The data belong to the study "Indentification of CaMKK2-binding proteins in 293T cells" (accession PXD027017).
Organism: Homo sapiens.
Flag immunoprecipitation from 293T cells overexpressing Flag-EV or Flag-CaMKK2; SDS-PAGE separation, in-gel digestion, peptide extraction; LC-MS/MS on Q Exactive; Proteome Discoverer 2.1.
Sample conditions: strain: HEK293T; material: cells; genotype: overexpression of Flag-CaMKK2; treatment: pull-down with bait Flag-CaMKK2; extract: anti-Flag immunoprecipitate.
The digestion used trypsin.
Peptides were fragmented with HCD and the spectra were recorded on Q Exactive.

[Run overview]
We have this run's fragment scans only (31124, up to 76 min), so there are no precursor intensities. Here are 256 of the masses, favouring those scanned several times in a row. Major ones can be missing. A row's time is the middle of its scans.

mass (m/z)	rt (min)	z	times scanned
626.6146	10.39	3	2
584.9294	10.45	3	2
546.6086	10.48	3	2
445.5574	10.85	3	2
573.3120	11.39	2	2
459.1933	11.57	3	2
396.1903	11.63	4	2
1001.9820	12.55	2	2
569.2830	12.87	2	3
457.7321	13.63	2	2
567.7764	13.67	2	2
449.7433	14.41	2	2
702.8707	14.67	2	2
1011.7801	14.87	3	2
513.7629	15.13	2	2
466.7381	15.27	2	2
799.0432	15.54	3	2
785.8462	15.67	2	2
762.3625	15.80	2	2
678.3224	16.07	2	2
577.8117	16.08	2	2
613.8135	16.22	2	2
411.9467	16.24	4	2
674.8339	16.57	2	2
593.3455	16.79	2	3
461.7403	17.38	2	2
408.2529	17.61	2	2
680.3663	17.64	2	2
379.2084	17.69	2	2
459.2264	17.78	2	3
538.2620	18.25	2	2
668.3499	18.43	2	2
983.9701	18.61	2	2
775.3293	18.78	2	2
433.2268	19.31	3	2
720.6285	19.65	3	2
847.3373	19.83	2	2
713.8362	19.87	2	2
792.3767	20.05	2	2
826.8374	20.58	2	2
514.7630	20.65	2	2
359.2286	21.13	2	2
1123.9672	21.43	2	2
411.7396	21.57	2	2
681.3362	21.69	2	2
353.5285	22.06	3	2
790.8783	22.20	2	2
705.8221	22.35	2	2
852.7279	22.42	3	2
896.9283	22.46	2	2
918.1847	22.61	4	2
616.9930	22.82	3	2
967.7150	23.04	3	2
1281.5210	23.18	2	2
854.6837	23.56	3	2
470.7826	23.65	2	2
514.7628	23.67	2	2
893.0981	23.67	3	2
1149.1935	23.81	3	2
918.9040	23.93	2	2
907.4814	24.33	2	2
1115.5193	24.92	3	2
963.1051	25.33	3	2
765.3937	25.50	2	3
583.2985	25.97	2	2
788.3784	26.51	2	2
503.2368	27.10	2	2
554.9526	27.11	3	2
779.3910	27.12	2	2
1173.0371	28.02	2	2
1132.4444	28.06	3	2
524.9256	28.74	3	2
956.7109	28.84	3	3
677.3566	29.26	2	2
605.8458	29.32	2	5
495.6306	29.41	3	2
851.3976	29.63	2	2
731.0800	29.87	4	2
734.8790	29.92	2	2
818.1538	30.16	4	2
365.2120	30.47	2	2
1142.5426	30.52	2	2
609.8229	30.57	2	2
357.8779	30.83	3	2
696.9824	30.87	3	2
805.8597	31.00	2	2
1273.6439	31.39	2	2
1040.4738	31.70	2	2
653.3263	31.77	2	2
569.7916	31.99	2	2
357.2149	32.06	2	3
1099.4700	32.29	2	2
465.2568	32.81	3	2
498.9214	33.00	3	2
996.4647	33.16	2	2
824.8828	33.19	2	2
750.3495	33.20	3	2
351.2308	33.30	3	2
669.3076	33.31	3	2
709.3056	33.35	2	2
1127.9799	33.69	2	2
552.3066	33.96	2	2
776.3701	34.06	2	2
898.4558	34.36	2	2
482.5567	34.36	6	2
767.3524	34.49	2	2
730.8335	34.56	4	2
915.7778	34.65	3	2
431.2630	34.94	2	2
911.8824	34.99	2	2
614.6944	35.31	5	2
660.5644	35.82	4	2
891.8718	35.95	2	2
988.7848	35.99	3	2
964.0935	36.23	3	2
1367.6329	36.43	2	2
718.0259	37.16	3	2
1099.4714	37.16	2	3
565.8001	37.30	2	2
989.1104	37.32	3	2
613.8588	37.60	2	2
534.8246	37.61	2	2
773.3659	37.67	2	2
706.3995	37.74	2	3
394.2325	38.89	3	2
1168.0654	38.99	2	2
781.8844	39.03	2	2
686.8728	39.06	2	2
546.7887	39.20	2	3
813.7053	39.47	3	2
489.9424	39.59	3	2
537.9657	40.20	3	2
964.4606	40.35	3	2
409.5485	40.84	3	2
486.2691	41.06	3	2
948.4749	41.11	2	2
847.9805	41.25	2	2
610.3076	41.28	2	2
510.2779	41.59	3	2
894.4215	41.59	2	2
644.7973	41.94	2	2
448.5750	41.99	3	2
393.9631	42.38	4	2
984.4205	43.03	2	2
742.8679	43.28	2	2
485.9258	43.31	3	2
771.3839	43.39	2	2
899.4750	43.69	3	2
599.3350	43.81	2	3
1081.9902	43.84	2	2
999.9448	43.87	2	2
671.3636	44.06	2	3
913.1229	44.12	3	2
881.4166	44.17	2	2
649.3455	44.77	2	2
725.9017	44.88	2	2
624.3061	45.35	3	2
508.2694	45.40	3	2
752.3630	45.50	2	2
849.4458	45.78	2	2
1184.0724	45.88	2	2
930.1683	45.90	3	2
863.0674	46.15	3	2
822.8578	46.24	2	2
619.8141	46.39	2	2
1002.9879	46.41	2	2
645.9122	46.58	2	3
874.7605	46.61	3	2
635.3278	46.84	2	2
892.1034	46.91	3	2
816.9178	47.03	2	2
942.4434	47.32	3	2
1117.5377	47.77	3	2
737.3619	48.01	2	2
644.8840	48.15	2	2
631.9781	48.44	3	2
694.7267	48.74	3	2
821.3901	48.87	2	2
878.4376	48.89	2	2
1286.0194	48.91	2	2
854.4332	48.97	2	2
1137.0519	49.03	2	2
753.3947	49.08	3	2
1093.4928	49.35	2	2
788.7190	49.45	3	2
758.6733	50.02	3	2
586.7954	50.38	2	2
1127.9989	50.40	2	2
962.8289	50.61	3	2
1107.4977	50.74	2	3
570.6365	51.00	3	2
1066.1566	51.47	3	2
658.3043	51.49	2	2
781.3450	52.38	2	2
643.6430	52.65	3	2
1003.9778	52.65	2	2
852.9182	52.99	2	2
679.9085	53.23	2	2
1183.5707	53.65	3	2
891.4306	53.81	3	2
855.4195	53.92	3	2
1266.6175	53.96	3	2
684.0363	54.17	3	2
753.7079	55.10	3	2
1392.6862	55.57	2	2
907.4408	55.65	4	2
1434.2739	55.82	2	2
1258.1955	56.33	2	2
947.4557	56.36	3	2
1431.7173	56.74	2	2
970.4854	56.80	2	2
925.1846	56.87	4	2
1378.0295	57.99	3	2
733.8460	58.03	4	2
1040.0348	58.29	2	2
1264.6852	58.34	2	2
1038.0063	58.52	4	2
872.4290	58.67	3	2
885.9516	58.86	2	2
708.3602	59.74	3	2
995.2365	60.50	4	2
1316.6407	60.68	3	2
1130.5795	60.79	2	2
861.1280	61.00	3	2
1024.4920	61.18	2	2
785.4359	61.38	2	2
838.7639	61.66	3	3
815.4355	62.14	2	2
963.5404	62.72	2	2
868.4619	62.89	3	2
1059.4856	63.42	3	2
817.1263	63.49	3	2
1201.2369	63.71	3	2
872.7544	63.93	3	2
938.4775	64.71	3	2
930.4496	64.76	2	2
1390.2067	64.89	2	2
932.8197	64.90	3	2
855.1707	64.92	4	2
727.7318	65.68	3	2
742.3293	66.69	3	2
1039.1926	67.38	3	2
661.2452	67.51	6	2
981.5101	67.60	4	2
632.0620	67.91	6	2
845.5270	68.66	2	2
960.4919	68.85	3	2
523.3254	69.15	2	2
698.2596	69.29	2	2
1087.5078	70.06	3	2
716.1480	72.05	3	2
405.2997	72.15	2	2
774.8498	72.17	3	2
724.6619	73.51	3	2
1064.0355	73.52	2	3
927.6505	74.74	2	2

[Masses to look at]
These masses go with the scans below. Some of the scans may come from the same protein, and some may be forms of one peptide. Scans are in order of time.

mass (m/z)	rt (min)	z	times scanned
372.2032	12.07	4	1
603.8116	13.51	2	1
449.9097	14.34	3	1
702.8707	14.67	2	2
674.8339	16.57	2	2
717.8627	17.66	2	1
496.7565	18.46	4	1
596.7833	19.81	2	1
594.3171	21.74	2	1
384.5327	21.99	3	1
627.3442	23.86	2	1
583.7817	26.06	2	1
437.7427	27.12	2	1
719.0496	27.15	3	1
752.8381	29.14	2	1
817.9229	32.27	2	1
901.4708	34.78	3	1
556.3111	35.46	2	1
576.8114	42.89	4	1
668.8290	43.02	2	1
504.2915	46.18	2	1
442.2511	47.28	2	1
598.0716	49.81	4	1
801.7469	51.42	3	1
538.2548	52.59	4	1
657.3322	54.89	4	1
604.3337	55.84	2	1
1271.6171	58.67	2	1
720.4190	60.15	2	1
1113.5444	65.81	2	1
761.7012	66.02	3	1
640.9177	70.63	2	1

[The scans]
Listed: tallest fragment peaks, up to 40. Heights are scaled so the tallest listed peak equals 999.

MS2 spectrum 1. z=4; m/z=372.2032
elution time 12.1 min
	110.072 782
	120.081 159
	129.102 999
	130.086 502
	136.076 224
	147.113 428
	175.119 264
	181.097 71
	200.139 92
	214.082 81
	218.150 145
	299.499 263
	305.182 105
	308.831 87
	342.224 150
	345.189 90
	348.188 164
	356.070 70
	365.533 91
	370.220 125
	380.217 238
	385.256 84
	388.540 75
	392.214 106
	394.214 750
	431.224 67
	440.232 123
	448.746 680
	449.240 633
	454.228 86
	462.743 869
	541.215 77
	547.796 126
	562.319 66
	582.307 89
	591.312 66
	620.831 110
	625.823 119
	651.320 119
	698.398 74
Leading candidate: RFTRPEHLGSSAK (prob. 0.99)
Peak annotations: y1 at 147.113, y2 at 218.150, y3 at 305.182, y4 at 392.214, y5 at 449.240, y6 at 562.319, b6²⁺ at 394.214, b7²⁺ at 462.743, b7³⁺ at 308.831, b9²⁺ at 547.796, b9³⁺ at 365.533, b10²⁺ at 591.312, y1-H2O at 129.102, y1-NH3 at 130.086, y2-H2O at 200.139, y5-H2O at 431.224, b7-NH3²⁺ at 454.228, b10-H2O²⁺ at 582.307, b11-H2O²⁺ at 625.823, imm H at 110.072, imm F at 120.081

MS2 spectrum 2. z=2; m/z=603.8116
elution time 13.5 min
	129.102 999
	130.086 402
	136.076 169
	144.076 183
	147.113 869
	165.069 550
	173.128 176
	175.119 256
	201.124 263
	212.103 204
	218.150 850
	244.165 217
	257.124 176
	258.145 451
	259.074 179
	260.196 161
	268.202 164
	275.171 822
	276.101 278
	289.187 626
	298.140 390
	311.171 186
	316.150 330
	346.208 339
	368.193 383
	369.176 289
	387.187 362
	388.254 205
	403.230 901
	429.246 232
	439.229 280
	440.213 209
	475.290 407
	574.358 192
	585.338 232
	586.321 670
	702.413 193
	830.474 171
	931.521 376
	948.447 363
Leading candidate: M(+15.99)QTQQVNTLK (prob. 0.99)
Peak annotations: y1 at 147.113, y2 at 260.196, y4 at 475.290, y5 at 574.358, y6 at 702.413, y7 at 830.474, y8 at 931.521, b2 at 276.101, y1-H2O at 129.102, y1-NH3 at 130.086, b2-CH4SO at 212.103, b2-NH3 at 259.074

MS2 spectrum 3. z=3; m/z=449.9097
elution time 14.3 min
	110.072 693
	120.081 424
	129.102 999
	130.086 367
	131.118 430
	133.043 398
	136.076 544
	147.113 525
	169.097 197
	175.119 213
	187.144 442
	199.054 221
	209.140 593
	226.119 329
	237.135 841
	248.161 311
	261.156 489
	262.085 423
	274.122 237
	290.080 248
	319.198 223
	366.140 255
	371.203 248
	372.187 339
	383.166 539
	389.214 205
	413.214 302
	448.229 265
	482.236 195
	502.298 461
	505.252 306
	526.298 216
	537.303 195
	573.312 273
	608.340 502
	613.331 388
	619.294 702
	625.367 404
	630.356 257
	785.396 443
Leading candidate: HVPGGGNVQIQNK (prob. 0.99)
Peak annotations: y1 at 147.113, y2 at 261.156, y3 at 389.214, y4 at 502.298, y5 at 630.356, b2 at 237.135, b5 at 448.229, b6 at 505.252, b7 at 619.294, y1-H2O at 129.102, y1-NH3 at 130.086, y3-H2O at 371.203, y3-NH3 at 372.187, y5-NH3 at 613.331, a2 at 209.140, int(PGGGN) at 383.166, int(PGGGNV) at 482.236, imm H at 110.072
Likely interfering peptide: LC(+57.02)VLHEK, charge 2, m/z 449.74; its peaks: b2 at 274.122, y3 at 413.214, y4 at 526.298, y5 at 625.367, y6 at 785.396

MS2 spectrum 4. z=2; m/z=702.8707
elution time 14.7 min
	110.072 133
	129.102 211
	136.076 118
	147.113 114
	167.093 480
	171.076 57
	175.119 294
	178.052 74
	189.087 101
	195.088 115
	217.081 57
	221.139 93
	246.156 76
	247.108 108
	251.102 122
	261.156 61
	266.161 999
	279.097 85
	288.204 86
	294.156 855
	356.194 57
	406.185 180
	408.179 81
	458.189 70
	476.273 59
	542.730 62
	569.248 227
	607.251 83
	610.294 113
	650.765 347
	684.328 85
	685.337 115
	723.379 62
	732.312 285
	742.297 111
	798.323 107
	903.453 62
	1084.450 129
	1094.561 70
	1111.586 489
Leading candidate: (+57.02)-HVPGGGNVQIQNK (prob. 0.20) or H(+57.02)VPGGGNVQIQNK (prob. 0.20) or none of these (prob. 0.60)
Positional isomers that this scan does not fully resolve.
Peak annotations (best match): y1 at 147.113, y2 at 261.156, y11 at 1111.586, b1 at 195.088, b2 at 294.156, y1-H2O at 129.102, y11-NH3 at 1094.561, a1 at 167.093, a2 at 266.161, int(IQN) at 356.194, imm H at 110.072

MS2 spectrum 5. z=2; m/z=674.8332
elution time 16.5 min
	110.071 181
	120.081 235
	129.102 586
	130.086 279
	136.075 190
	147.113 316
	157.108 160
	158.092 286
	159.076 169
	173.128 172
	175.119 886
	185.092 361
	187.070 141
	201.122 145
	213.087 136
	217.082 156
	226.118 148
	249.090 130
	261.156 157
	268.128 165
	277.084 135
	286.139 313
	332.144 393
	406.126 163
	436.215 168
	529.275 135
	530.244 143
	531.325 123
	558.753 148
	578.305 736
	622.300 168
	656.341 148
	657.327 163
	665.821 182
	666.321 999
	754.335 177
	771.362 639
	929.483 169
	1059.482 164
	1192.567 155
Leading candidate: RLQEEDQQFR (prob. 0.90)
Peak annotations: y1 at 175.119, y4 at 578.305, y9 at 1192.567, b5 at 656.341, b6 at 771.362, y1-H2O at 157.108, y1-NH3 at 158.092, b6-NH3 at 754.335, prec-H2O²⁺ at 665.821, prec-NH3²⁺ at 666.321, imm F at 120.081

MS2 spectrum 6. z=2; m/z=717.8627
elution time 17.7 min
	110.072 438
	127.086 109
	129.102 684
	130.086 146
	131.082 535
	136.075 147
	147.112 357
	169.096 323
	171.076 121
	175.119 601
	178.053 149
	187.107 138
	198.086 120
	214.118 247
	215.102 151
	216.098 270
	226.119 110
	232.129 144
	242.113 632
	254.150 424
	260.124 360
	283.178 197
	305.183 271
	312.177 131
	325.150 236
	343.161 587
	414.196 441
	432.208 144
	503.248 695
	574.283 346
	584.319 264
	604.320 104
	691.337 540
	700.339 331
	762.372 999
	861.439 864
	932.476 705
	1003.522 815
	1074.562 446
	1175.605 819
Leading candidate: (+57.02)-TTTAAAVASTGPSSR (prob. 0.65) or none of these (prob. 0.35)
Peak annotations: y1 at 175.119, y7 at 691.337, y8 at 762.372, y9 at 861.439, y11 at 1003.522, y12 at 1074.562, y13 at 1175.605, b2 at 260.124, b4 at 432.208, b5 at 503.248, b6 at 574.283, b10 at 932.476, b2-H2O at 242.113, b3-H2O at 343.161, b4-H2O at 414.196, a1 at 131.082, a2 at 232.129, int(AAA) at 214.118

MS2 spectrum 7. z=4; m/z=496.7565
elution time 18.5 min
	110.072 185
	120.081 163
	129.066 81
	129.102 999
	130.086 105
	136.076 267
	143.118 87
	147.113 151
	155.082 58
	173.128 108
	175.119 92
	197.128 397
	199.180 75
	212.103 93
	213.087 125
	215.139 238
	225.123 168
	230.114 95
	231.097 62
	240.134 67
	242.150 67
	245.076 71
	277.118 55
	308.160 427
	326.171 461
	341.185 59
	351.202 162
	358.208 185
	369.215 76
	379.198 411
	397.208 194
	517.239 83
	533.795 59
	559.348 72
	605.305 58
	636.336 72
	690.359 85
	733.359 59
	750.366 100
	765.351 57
Leading candidate: KQYNAPTDHGLC(+57.02)IKPNK (prob. 0.90)
Peak annotations: y1 at 147.113, y3 at 358.208, y9²⁺ at 533.795, y12²⁺ at 690.359, b5 at 605.305, y1-H2O at 129.102, y1-NH3 at 130.086, y3-NH3 at 341.185, b2-NH3 at 240.134, b2-H2O²⁺ at 120.081, b4-NH3 at 517.239, imm H at 110.072, imm Y at 136.076

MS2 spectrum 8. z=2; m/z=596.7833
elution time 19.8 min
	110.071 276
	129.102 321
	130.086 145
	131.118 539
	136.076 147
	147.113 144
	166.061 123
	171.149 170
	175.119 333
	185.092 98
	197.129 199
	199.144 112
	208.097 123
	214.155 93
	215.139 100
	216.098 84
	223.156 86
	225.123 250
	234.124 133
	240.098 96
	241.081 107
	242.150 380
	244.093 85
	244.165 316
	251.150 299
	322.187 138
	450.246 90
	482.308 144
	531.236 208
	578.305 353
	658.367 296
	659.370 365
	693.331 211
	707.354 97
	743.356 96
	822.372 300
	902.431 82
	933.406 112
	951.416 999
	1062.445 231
Leading candidate: LQEEDQQFR (prob. 0.99)
Peak annotations: y1 at 175.119, y2 at 322.187, y3 at 450.246, y4 at 578.305, y5 at 693.331, y6 at 822.372, y7 at 951.416, b2 at 242.150, y7-H2O at 933.406, y8-NH3 at 1062.445, y8-H2O²⁺ at 531.236, b2-NH3 at 225.123, a2 at 214.155, int(DQ-CO) at 216.098, int(DQ) at 244.093

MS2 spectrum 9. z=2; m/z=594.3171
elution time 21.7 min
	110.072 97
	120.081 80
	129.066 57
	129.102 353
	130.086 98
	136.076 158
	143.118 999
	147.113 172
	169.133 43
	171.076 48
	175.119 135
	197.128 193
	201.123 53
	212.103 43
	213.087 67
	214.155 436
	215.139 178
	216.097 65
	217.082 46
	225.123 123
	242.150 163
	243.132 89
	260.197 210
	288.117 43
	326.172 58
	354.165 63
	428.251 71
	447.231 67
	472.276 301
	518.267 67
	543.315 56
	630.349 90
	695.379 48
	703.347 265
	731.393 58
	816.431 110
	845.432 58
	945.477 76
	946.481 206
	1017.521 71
Leading candidate: (+57.02)-LATNTSAPDLK (prob. 0.85) or none of these (prob. 0.15)
Peak annotations: y1 at 147.113, y2 at 260.197, y4 at 472.276, y5 at 543.315, y6 at 630.349, y7 at 731.393, y8 at 845.432, y9 at 946.481, y10 at 1017.521, b2 at 242.150, y1-H2O at 129.102, y1-NH3 at 130.086, a1 at 143.118, a2 at 214.155, int(PD) at 213.087, int(TN) at 216.097, int(PDL) at 326.172

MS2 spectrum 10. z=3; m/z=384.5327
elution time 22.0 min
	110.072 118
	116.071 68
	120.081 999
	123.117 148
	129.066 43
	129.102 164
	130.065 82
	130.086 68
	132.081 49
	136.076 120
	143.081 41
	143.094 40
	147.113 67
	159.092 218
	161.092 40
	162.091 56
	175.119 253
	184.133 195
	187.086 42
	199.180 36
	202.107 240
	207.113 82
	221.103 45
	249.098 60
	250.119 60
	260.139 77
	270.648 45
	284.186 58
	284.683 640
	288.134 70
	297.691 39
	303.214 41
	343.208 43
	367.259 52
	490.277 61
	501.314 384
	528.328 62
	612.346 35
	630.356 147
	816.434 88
Leading candidate: FSTWEPTKR (prob. 0.99)
Peak annotations: y1 at 175.119, y2 at 303.214, y4 at 501.314, y5 at 630.356, y6 at 816.434, y5-H2O at 612.346, a2 at 207.113, int(TW-CO) at 260.139, int(TW) at 288.134, imm F at 120.081, imm W at 159.092

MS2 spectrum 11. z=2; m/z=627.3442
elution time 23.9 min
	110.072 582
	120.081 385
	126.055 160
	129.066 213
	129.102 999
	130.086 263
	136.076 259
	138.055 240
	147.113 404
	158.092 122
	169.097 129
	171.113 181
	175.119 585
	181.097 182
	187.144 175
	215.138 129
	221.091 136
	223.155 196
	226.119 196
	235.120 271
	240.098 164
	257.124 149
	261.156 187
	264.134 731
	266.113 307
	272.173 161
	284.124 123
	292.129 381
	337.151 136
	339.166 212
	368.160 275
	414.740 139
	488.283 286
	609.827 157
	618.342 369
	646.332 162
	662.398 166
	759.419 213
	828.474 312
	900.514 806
Leading candidate: none found

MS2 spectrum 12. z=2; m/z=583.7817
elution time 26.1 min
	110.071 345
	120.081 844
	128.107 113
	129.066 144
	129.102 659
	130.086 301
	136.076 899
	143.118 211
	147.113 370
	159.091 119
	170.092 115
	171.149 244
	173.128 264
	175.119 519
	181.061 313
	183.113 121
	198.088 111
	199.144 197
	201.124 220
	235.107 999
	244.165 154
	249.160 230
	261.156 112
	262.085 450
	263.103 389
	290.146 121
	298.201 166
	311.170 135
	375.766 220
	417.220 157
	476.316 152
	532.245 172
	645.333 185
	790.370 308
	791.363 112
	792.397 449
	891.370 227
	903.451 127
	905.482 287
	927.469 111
Leading candidate: NM(+15.99)IFIDQNR (prob. 0.90)
Peak annotations: y1 at 175.119, y3 at 417.220, y4 at 532.245, y5 at 645.333, y6 at 792.397, y7 at 905.482, b2 at 262.085, b2-CH4SO at 198.088, b3-CH4SO at 311.170, imm F at 120.081

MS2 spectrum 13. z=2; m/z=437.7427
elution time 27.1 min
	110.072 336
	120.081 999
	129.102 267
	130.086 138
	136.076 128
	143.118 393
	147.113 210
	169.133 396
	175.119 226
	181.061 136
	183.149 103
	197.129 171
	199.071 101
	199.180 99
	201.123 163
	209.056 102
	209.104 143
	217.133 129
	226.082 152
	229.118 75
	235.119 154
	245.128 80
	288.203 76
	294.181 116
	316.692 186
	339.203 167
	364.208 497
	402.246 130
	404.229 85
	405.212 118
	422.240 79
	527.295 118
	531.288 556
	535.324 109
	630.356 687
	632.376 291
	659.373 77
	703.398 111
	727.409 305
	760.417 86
Leading candidate: FPVENIR (prob. 0.99)
Peak annotations: y1 at 175.119, y2 at 288.203, y3 at 402.246, y4 at 531.288, y5 at 630.356, y6 at 727.409, y6²⁺ at 364.208, b2 at 245.128, a2 at 217.133, int(PV-CO) at 169.133, int(PV) at 197.129, int(VE-CO) at 201.123, int(VE) at 229.118, imm F at 120.081

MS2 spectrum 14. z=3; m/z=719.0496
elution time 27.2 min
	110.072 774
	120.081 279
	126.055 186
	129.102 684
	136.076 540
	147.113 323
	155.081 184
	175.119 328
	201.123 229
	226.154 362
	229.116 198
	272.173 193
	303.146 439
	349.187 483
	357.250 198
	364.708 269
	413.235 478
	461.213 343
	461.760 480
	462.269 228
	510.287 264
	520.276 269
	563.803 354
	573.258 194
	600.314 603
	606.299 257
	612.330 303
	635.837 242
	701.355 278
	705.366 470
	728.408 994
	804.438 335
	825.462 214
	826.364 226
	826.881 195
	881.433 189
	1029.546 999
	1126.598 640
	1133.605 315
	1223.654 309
Leading candidate: unassigned

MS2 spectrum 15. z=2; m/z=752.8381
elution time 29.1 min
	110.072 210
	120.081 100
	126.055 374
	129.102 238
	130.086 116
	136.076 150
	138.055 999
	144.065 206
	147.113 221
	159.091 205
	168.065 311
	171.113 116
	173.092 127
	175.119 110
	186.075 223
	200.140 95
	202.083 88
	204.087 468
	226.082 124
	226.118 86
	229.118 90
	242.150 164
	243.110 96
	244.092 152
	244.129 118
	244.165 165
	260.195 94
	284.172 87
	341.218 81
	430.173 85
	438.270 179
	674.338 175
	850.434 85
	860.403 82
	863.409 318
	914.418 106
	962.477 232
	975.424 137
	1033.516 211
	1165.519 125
Leading candidate: QDWVDGEPTEAEK at M+1 (prob. 0.90)
Peak annotations: y1 at 147.113, y6 at 674.338, y8 at 860.403, y9 at 975.424, b2 at 244.092, b3 at 430.173, y1-H2O at 129.102, y1-NH3 at 130.086, b2-H2O at 226.082, imm W at 159.091

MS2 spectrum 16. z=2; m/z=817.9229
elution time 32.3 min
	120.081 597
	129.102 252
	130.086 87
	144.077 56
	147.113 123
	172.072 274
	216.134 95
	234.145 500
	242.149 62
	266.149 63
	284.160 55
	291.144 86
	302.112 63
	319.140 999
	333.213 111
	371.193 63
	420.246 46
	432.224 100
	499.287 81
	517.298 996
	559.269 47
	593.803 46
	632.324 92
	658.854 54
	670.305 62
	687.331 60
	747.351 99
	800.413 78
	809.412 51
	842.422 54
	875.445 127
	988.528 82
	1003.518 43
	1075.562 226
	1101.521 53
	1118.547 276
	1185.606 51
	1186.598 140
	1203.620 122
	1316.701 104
Leading candidate: NGFIQSLKDDPSVSK (prob. 0.99)
Peak annotations: y1 at 147.113, y2 at 234.145, y3 at 333.213, y4 at 420.246, y5 at 517.298, y6 at 632.324, y7 at 747.351, y8 at 875.445, y9 at 988.528, y10 at 1075.562, y11 at 1203.620, y12 at 1316.701, y12²⁺ at 658.854, b2 at 172.072, b3 at 319.140, b4 at 432.224, b9 at 1003.518, b10 at 1118.547, y1-H2O at 129.102, y1-NH3 at 130.086, y2-H2O at 216.134, y5-H2O at 499.287, y11-H2O at 1185.606, y11-NH3 at 1186.598, y11-NH3²⁺ at 593.803, b3-NH3 at 302.112, b10-NH3 at 1101.521, a2 at 144.077, a3 at 291.144, prec-NH3²⁺ at 809.412, int(IQ) at 242.149, int(PSV-H2O) at 266.149, int(PSV) at 284.160, int(PSVS) at 371.193, imm F at 120.081

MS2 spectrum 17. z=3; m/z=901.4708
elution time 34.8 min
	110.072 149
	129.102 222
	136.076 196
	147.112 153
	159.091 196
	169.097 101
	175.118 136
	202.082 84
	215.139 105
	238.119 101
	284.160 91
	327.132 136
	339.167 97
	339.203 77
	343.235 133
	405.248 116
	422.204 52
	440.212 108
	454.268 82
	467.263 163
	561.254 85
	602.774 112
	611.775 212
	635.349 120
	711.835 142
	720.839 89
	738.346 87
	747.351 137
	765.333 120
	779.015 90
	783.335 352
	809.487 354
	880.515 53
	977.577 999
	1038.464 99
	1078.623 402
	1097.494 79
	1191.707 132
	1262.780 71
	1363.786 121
Leading candidate: ASHSANSQPSATTVTAITPAPIQQPVK (prob. 0.90)
Peak annotations: y1 at 147.112, y3 at 343.235, y7 at 809.487, y7²⁺ at 405.248, y8 at 880.515, y9 at 977.577, y10 at 1078.623, y11 at 1191.707, y13 at 1363.786, b8 at 783.335, b11 at 1038.464, b15²⁺ at 720.839, y1-H2O at 129.102, y4-NH3 at 454.268, b8-H2O at 765.333, b12-H2O²⁺ at 561.254, b13-H2O²⁺ at 611.775, b15-H2O²⁺ at 711.835, b16-H2O²⁺ at 747.351, int(PA) at 169.097, int(NS) at 202.082, int(IT) at 215.139, int(PIQ) at 339.203, int(PIQQ) at 467.263, int(PAPIQQ) at 635.349, imm H at 110.072

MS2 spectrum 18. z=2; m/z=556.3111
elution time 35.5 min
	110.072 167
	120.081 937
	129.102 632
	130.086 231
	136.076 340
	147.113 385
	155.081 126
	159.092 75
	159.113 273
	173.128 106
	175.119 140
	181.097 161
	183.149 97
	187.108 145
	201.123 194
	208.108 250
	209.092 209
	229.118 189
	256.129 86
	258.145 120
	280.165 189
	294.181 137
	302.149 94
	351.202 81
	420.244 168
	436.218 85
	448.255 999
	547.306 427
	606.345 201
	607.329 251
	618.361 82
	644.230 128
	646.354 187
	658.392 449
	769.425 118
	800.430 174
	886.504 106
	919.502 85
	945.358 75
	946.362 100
Leading candidate: QPVEPLPGFK (prob. 0.99)
Peak annotations: y1 at 147.113, y2 at 294.181, y3 at 351.202, y4 at 448.255, y6 at 658.392, y8 at 886.504, y1-H2O at 129.102, y1-NH3 at 130.086, y7-H2O at 769.425, b2-H2O at 208.108, b2-NH3 at 209.092, b4-H2O at 436.218, b6-H2O at 646.354, b8-H2O at 800.430, prec-H2O²⁺ at 547.306, int(PG) at 155.081, int(VE-CO) at 201.123, int(VE) at 229.118, int(PGF) at 302.149, imm F at 120.081

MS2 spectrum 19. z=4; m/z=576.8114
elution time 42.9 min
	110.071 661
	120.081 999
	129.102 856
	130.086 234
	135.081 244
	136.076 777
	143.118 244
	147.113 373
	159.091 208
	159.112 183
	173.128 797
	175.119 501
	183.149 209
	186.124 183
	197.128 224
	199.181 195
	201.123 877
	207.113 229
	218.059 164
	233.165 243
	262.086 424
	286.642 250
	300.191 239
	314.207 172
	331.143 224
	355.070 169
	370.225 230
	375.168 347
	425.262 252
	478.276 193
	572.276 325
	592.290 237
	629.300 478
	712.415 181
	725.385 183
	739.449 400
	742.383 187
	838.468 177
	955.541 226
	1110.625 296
Leading candidate: M(+15.99)NILGSQSPLHPSTLSTVIHR (prob. 0.90)
Peak annotations: y1 at 175.119, y3 at 425.262, y6 at 712.415, y10 at 1110.625, b2 at 262.086, b3 at 375.168, imm H at 110.071

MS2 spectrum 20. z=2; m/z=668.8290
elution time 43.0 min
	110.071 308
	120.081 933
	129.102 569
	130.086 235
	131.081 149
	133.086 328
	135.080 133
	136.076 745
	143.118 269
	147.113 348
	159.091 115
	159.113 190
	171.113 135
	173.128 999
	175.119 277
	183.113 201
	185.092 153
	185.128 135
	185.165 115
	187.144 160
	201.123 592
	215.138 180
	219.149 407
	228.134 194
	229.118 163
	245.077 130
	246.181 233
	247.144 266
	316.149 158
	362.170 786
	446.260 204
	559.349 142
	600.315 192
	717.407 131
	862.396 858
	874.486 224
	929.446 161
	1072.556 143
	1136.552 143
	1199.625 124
Leading candidate: VFDIPSDEC(+71.04)IK (prob. 0.35) or none of these (prob. 0.65)
Peak annotations: y1 at 147.113, y7 at 862.396, b2 at 247.144, b3 at 362.170, y1-H2O at 129.102, y1-NH3 at 130.086, a2 at 219.149, imm F at 120.081

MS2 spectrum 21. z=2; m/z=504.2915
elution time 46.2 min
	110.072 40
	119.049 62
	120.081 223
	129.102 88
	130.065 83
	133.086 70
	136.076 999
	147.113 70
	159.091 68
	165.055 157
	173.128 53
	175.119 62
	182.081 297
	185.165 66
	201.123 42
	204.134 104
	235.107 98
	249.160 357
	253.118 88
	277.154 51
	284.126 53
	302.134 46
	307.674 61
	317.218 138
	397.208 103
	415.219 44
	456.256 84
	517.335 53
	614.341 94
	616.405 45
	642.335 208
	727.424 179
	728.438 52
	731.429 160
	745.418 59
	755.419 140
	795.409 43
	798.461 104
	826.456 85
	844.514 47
Leading candidate: YLDVSILGK (prob. 0.99)
Peak annotations: y1 at 147.113, y2 at 204.134, y3 at 317.218, y5 at 517.335, y6 at 616.405, y7 at 731.429, y8 at 844.514, b2 at 277.154, y1-H2O at 129.102, a2 at 249.160, int(SI-CO) at 173.128, int(SI) at 201.123, int(DVS-H2O) at 284.126, int(DVS) at 302.134, int(LDVS) at 415.219, imm Y at 136.076

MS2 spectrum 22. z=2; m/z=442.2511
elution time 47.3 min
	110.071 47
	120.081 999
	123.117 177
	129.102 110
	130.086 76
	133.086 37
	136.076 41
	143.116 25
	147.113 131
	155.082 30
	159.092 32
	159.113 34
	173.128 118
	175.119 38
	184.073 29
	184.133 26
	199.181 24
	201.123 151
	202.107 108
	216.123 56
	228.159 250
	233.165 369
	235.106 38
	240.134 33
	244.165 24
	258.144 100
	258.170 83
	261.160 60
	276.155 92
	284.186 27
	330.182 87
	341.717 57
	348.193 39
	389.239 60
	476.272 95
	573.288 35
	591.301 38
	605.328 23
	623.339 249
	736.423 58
Leading candidate: ISFFLEK (prob. 0.75) or none of these (prob. 0.25)
Peak annotations: y1 at 147.113, y2 at 276.155, y3 at 389.239, b2 at 201.123, b3 at 348.193, y1-H2O at 129.102, y1-NH3 at 130.086, y2-H2O at 258.144, b3-H2O at 330.182, a2 at 173.128, int(FL-CO) at 233.165, int(SF) at 235.106, int(FL) at 261.160, imm F at 120.081

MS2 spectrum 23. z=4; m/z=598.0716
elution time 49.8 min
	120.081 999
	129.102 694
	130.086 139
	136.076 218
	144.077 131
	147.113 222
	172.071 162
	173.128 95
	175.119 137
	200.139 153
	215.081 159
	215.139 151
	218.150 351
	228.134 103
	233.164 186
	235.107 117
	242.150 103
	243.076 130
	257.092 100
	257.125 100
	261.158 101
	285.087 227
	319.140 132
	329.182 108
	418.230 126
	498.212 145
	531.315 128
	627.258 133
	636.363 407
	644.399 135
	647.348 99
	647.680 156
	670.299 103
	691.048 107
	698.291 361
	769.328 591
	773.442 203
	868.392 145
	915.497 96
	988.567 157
Compared with scan 16, the neutral mass is about 754.43 Da heavier. Recurring here: scan 16's b2, b3 and y1. Shifted by that mass: scan 16's y2 to 988.567 (y9 here).
Leading candidate: NGFIQSLKDDPSVSKEILAEAK (prob. 0.99)
Peak annotations: y1 at 147.113, y2 at 218.150, y4 at 418.230, y5 at 531.315, y6 at 644.399, y7 at 773.442, y9 at 988.567, y12²⁺ at 636.363, y17²⁺ at 915.497, y19³⁺ at 691.048, b2 at 172.071, b3 at 319.140, y1-H2O at 129.102, y1-NH3 at 130.086, y2-H2O at 200.139, y3-H2O at 329.182, a2 at 144.077, int(FI-CO) at 233.164, int(IQ) at 242.150, int(FI) at 261.158, imm F at 120.081
Likely interfering peptide: ELAQQVQQVAAEYC(+57.02)R, charge 3, m/z 598.29; its peaks: y1 at 175.119, y3 at 498.212, y4 at 627.258, y5 at 698.291, y6 at 769.328

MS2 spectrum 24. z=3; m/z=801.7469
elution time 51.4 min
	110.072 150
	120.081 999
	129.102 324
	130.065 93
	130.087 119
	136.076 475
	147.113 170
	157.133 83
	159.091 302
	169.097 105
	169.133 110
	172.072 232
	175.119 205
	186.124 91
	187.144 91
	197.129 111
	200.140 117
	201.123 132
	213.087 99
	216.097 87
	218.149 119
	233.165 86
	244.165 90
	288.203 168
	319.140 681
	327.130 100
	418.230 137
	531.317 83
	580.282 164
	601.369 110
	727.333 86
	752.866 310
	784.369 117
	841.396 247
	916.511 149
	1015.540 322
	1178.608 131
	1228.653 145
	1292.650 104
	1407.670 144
Leading candidate: NGFIQSLKD(+57.02)DPSQSANLLAEAK (prob. 0.15) or NGFIQSLKDD(+57.02)PSQSANLLAEAK (prob. 0.10) or NGFIQSLK(+57.02)DDPSQSANLLAEAK (prob. 0.10) or none of these (prob. 0.65)
Positional isomers that this scan does not fully resolve.
Peak annotations (best match): y1 at 147.113, y2 at 218.149, y4 at 418.230, y5 at 531.317, y9 at 916.511, y12 at 1228.653, b2 at 172.072, b3 at 319.140, y1-H2O at 129.102, y1-NH3 at 130.087, y2-H2O at 200.140, y2-NH3 at 201.123, imm F at 120.081

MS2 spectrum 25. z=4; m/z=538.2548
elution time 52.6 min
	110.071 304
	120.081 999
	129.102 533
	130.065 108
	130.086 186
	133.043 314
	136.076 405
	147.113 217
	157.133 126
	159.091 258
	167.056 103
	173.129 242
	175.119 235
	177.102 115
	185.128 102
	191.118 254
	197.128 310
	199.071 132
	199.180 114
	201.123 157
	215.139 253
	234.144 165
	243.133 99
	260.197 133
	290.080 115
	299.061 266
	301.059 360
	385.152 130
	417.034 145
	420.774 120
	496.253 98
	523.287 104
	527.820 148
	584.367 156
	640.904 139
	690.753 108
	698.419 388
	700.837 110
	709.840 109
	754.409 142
Leading candidate: ELC(+57.02)ESLEEDYKDIEHLK (prob. 0.90)
Peak annotations: y1 at 147.113, y2 at 260.197, y6 at 754.409, y8²⁺ at 523.287, y11²⁺ at 709.840, b2 at 243.133, y1-H2O at 129.102, y1-NH3 at 130.086, y11-H2O²⁺ at 700.837, b3-H2O at 385.152, a2 at 215.139, imm H at 110.071, imm C(cam) at 133.043, imm Y at 136.076

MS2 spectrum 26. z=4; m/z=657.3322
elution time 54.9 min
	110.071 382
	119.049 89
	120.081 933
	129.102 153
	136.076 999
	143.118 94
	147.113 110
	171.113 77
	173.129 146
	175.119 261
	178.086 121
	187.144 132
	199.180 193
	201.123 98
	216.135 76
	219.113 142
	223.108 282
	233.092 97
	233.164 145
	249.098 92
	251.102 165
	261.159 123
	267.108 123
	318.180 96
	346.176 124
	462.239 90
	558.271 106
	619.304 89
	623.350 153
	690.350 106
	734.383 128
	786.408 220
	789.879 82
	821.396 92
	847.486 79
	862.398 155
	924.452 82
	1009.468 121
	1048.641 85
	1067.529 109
Leading candidate: YSLFAVVNHQGTLESGHYTSFIR (prob. 0.90)
Peak annotations: y1 at 175.119, y5 at 623.350, y6 at 786.408, y7²⁺ at 462.239, y9 at 1067.529, b2 at 251.102, y14-NH3²⁺ at 789.879, b2-H2O at 233.092, b3-H2O at 346.176, a2 at 223.108, int(AV-CO) at 143.118, int(AV) at 171.113, int(SL-CO) at 173.129, int(SL) at 201.123, int(FA) at 219.113, int(LF-CO) at 233.164, int(LF) at 261.159, int(FAV) at 318.180, imm H at 110.071, imm F at 120.081, imm Y at 136.076

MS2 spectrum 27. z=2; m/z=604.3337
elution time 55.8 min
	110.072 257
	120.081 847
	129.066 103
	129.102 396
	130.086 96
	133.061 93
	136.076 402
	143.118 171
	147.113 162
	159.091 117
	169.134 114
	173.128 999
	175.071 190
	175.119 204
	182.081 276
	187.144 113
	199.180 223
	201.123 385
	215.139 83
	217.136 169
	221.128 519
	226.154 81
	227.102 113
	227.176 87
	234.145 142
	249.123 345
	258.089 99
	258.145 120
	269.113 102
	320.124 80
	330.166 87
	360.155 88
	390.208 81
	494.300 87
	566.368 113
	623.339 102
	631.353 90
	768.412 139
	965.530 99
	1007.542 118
Leading candidate: SIEAAIEFISK (prob. 0.99)
Peak annotations: y1 at 147.113, y2 at 234.145, y4 at 494.300, y5 at 623.339, y9 at 1007.542, b2 at 201.123, b3 at 330.166, y1-H2O at 129.102, y1-NH3 at 130.086, a2 at 173.128, imm F at 120.081

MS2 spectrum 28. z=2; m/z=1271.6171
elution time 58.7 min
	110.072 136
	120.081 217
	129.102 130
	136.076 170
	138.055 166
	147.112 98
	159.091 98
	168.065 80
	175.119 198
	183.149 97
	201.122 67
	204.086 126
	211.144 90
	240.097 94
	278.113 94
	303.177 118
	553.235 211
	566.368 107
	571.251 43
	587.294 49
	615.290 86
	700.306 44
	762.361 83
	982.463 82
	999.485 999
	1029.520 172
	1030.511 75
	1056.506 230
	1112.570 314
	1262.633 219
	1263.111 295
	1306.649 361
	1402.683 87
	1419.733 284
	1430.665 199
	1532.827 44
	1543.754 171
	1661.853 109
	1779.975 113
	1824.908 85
Leading candidate: EQQNAFYEILH(+57.02)LPNLNEEQR (prob. 0.90)
Peak annotations: y1 at 175.119, y2 at 303.177, y8 at 999.485, y9 at 1112.570, y10 at 1306.649, y11 at 1419.733, y12 at 1532.827, y13 at 1661.853, y14 at 1824.908, b5 at 571.251, b11 at 1430.665, b12 at 1543.754, y8-NH3 at 982.463, b2-H2O at 240.097, b5-H2O at 553.235, b6-H2O at 700.306, a11 at 1402.683, prec-NH3²⁺ at 1263.111, int(LP-CO) at 183.149, int(LP) at 211.144, imm H at 110.072, imm F at 120.081, imm Y at 136.076

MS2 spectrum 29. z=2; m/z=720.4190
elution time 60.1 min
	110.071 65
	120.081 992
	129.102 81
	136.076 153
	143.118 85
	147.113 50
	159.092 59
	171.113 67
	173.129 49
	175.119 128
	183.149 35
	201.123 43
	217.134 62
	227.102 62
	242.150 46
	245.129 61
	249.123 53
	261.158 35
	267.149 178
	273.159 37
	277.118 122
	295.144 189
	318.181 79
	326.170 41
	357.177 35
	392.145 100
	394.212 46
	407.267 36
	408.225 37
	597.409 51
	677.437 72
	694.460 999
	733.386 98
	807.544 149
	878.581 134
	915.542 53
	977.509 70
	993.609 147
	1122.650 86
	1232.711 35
Leading candidate: GLFEDALPPIVLR (prob. 0.99)
Peak annotations: y1 at 175.119, y5 at 597.409, y6 at 694.460, y7 at 807.544, y8 at 878.581, y9 at 993.609, y10 at 1122.650, b2 at 171.113, b3 at 318.181, y6-NH3 at 677.437, a2 at 143.118, int(FE-CO) at 249.123, int(LF) at 261.158, int(FE) at 277.118, int(FED) at 392.145, int(PPIV) at 407.267, imm F at 120.081

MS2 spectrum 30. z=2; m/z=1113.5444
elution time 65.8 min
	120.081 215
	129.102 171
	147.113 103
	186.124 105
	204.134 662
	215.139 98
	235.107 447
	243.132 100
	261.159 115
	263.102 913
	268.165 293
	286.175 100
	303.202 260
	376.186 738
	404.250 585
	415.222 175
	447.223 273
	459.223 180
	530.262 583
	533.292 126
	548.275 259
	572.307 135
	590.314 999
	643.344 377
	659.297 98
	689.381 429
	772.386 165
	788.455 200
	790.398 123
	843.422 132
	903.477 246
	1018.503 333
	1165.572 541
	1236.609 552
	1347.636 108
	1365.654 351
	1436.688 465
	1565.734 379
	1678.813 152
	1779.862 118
Leading candidate: DFIATLEAEAFDDVVGETVGK (prob. 0.99)
Peak annotations: y1 at 147.113, y2 at 204.134, y3 at 303.202, y4 at 404.250, y5 at 533.292, y6 at 590.314, y7 at 689.381, y8 at 788.455, y9 at 903.477, y10 at 1018.503, y11 at 1165.572, y12 at 1236.609, y13 at 1365.654, y14 at 1436.688, y15 at 1565.734, y16 at 1678.813, y17 at 1779.862, b2 at 263.102, b3 at 376.186, b4 at 447.223, b5 at 548.275, b7 at 790.398, y1-H2O at 129.102, y2-H2O at 186.124, y3-NH3 at 286.175, y6-H2O at 572.307, y13-H2O at 1347.636, b5-H2O at 530.262, b6-H2O at 643.344, b7-H2O at 772.386, b8-H2O at 843.422, a2 at 235.107, int(TL) at 215.139, int(LE) at 243.132, int(FI) at 261.159, imm F at 120.081

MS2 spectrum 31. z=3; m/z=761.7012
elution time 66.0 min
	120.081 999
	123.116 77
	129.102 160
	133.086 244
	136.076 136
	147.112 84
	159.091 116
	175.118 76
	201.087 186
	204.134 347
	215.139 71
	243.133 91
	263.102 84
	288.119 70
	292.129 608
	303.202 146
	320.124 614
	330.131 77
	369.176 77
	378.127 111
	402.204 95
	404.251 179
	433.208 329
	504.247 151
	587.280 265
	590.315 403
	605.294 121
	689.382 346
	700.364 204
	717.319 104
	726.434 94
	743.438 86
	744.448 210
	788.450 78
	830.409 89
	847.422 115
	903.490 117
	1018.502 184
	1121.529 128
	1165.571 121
Against scan 30, the neutral mass is about 57.01 Da heavier. Shared peaks include scan 30's y2, y3, y4, y6, y7, y8, y10 and y11. Shifted by that mass: that scan's b5 to 605.294, b7 to 847.422.
Leading candidate: (+57.02)-DFIATLEAEAFDDVVGETVGK (prob. 0.65) or D(+57.02)FIATLEAEAFDDVVGETVGK (prob. 0.10) or none of these (prob. 0.25)
Positional isomers that this scan does not fully resolve.
Peak annotations (best match): y1 at 147.112, y2 at 204.134, y3 at 303.202, y4 at 404.251, y6 at 590.315, y7 at 689.382, y8 at 788.450, y10 at 1018.502, y11 at 1165.571, b2 at 320.124, b3 at 433.208, b4 at 504.247, b5 at 605.294, b7 at 847.422, y1-H2O at 129.102, b5-H2O at 587.280, b6-H2O at 700.364, a2 at 292.129, int(EA) at 201.087, int(TL) at 215.139, int(LE) at 243.133, int(FD) at 263.102, int(GET) at 288.119, int(EAE) at 330.131, int(FDD) at 378.127, imm F at 120.081

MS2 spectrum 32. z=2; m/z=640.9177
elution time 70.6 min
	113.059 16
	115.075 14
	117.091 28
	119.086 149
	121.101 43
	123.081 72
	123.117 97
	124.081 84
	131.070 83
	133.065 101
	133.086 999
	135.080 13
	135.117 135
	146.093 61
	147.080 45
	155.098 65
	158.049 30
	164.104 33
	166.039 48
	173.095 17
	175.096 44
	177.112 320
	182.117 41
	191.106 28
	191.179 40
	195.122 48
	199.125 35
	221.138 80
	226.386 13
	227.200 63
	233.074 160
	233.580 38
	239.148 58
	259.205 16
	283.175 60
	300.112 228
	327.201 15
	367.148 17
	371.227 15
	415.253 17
Leading candidate: not identified

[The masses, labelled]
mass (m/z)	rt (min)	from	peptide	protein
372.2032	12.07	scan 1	RFTRPEHLGSSAK	USP22 (or a close relative)
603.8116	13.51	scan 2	M(+15.99)QTQQVNTLK	ROCK2
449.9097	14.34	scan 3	HVPGGGNVQIQNK	MAP4
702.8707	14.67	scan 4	(+57.02)-HVPGGGNVQIQNK (only a guess)	MAP4, if the peptide is right
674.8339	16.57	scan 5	RLQEEDQQFR	GRB10
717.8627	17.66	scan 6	(+57.02)-TTTAAAVASTGPSSR (uncertain)	MAP4, if the peptide is right
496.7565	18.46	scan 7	KQYNAPTDHGLC(+57.02)IKPNK	GRB10
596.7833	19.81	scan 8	LQEEDQQFR	GRB10
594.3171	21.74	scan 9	(+57.02)-LATNTSAPDLK	MAP4
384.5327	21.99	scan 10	FSTWEPTKR	USP22
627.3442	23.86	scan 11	unlabelled	-
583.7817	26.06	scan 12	NM(+15.99)IFIDQNR	GUF1
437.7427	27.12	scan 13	FPVENIR	GUF1
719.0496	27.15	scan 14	unlabelled	-
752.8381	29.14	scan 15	QDWVDGEPTEAEK at M+1	PRKDC
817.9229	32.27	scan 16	NGFIQSLKDDPSVSK	spa of Staphylococcus aureus, a contaminant
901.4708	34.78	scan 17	ASHSANSQPSATTVTAITPAPIQQPVK	LATS1
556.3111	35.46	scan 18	QPVEPLPGFK	GUF1
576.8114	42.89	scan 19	M(+15.99)NILGSQSPLHPSTLSTVIHR	GRB10
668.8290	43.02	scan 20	VFDIPSDEC(+71.04)IK (only a guess)	GUF1, if the peptide is right
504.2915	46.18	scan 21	YLDVSILGK	METTL3
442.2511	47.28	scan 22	ISFFLEK (uncertain)	CDCA5, if the peptide is right
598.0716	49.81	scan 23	NGFIQSLKDDPSVSKEILAEAK	spa of Staphylococcus aureus, a contaminant
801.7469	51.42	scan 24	NGFIQSLKD(+57.02)DPSQSANLLAEAK (only a guess)	spa of Staphylococcus aureus, a contaminant, if the peptide is right
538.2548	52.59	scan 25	ELC(+57.02)ESLEEDYKDIEHLK	SKA1
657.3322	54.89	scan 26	YSLFAVVNHQGTLESGHYTSFIR	USP22 (or a close relative)
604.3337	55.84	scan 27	SIEAAIEFISK	LATS1
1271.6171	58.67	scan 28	EQQNAFYEILH(+57.02)LPNLNEEQR	spa of Staphylococcus aureus, a contaminant
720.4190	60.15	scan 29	GLFEDALPPIVLR	WHR1
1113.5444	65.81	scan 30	DFIATLEAEAFDDVVGETVGK	MAP4
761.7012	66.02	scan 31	(+57.02)-DFIATLEAEAFDDVVGETVGK (uncertain)	MAP4, if the peptide is right
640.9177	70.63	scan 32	unlabelled	-

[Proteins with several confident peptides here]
- Scans 1, 10 and 26: 3 peptides of Ubiquitin carboxyl-terminal hydrolase 22 (USP22, Q9UPT9). These scans cover residues 145-153, 368-380 and 463-485 of its 525 residues. 2 of the peptides could also come from a close relative.
- Scans 3, 9 and 30: 3 peptides of Microtubule-associated protein 4 (MAP4, P27816). These scans cover residues 24-44, 923-933 and 1016-1028 of its 1152 residues. Scans 4, 6 and 31 may belong here too.
- Scans 5, 7, 8 and 19: 4 peptides of Growth factor receptor-bound protein 10 (GRB10, Q13322). These scans cover residues 122-131, 352-368 and 469-489 of its 594 residues.
- Scans 12, 13 and 18: 3 peptides of Translation factor GUF1, mitochondrial (GUF1, Q8N442). These scans cover residues 63-69, 342-351 and 501-509 of its 669 residues. Scan 20 may belong here too.
- Scans 16, 23 and 28: 3 peptides of Immunoglobulin G-binding protein A (spa, P38507, Staphylococcus aureus), a common contaminant. These scans cover residues 219-238 and 297-318 of its 508 residues. Scan 24 may belong here too.
- Scans 17 and 27: 2 peptides of Serine/threonine-protein kinase LATS1 (LATS1, O95835). These scans cover residues 130-140 and 473-499 of its 1130 residues.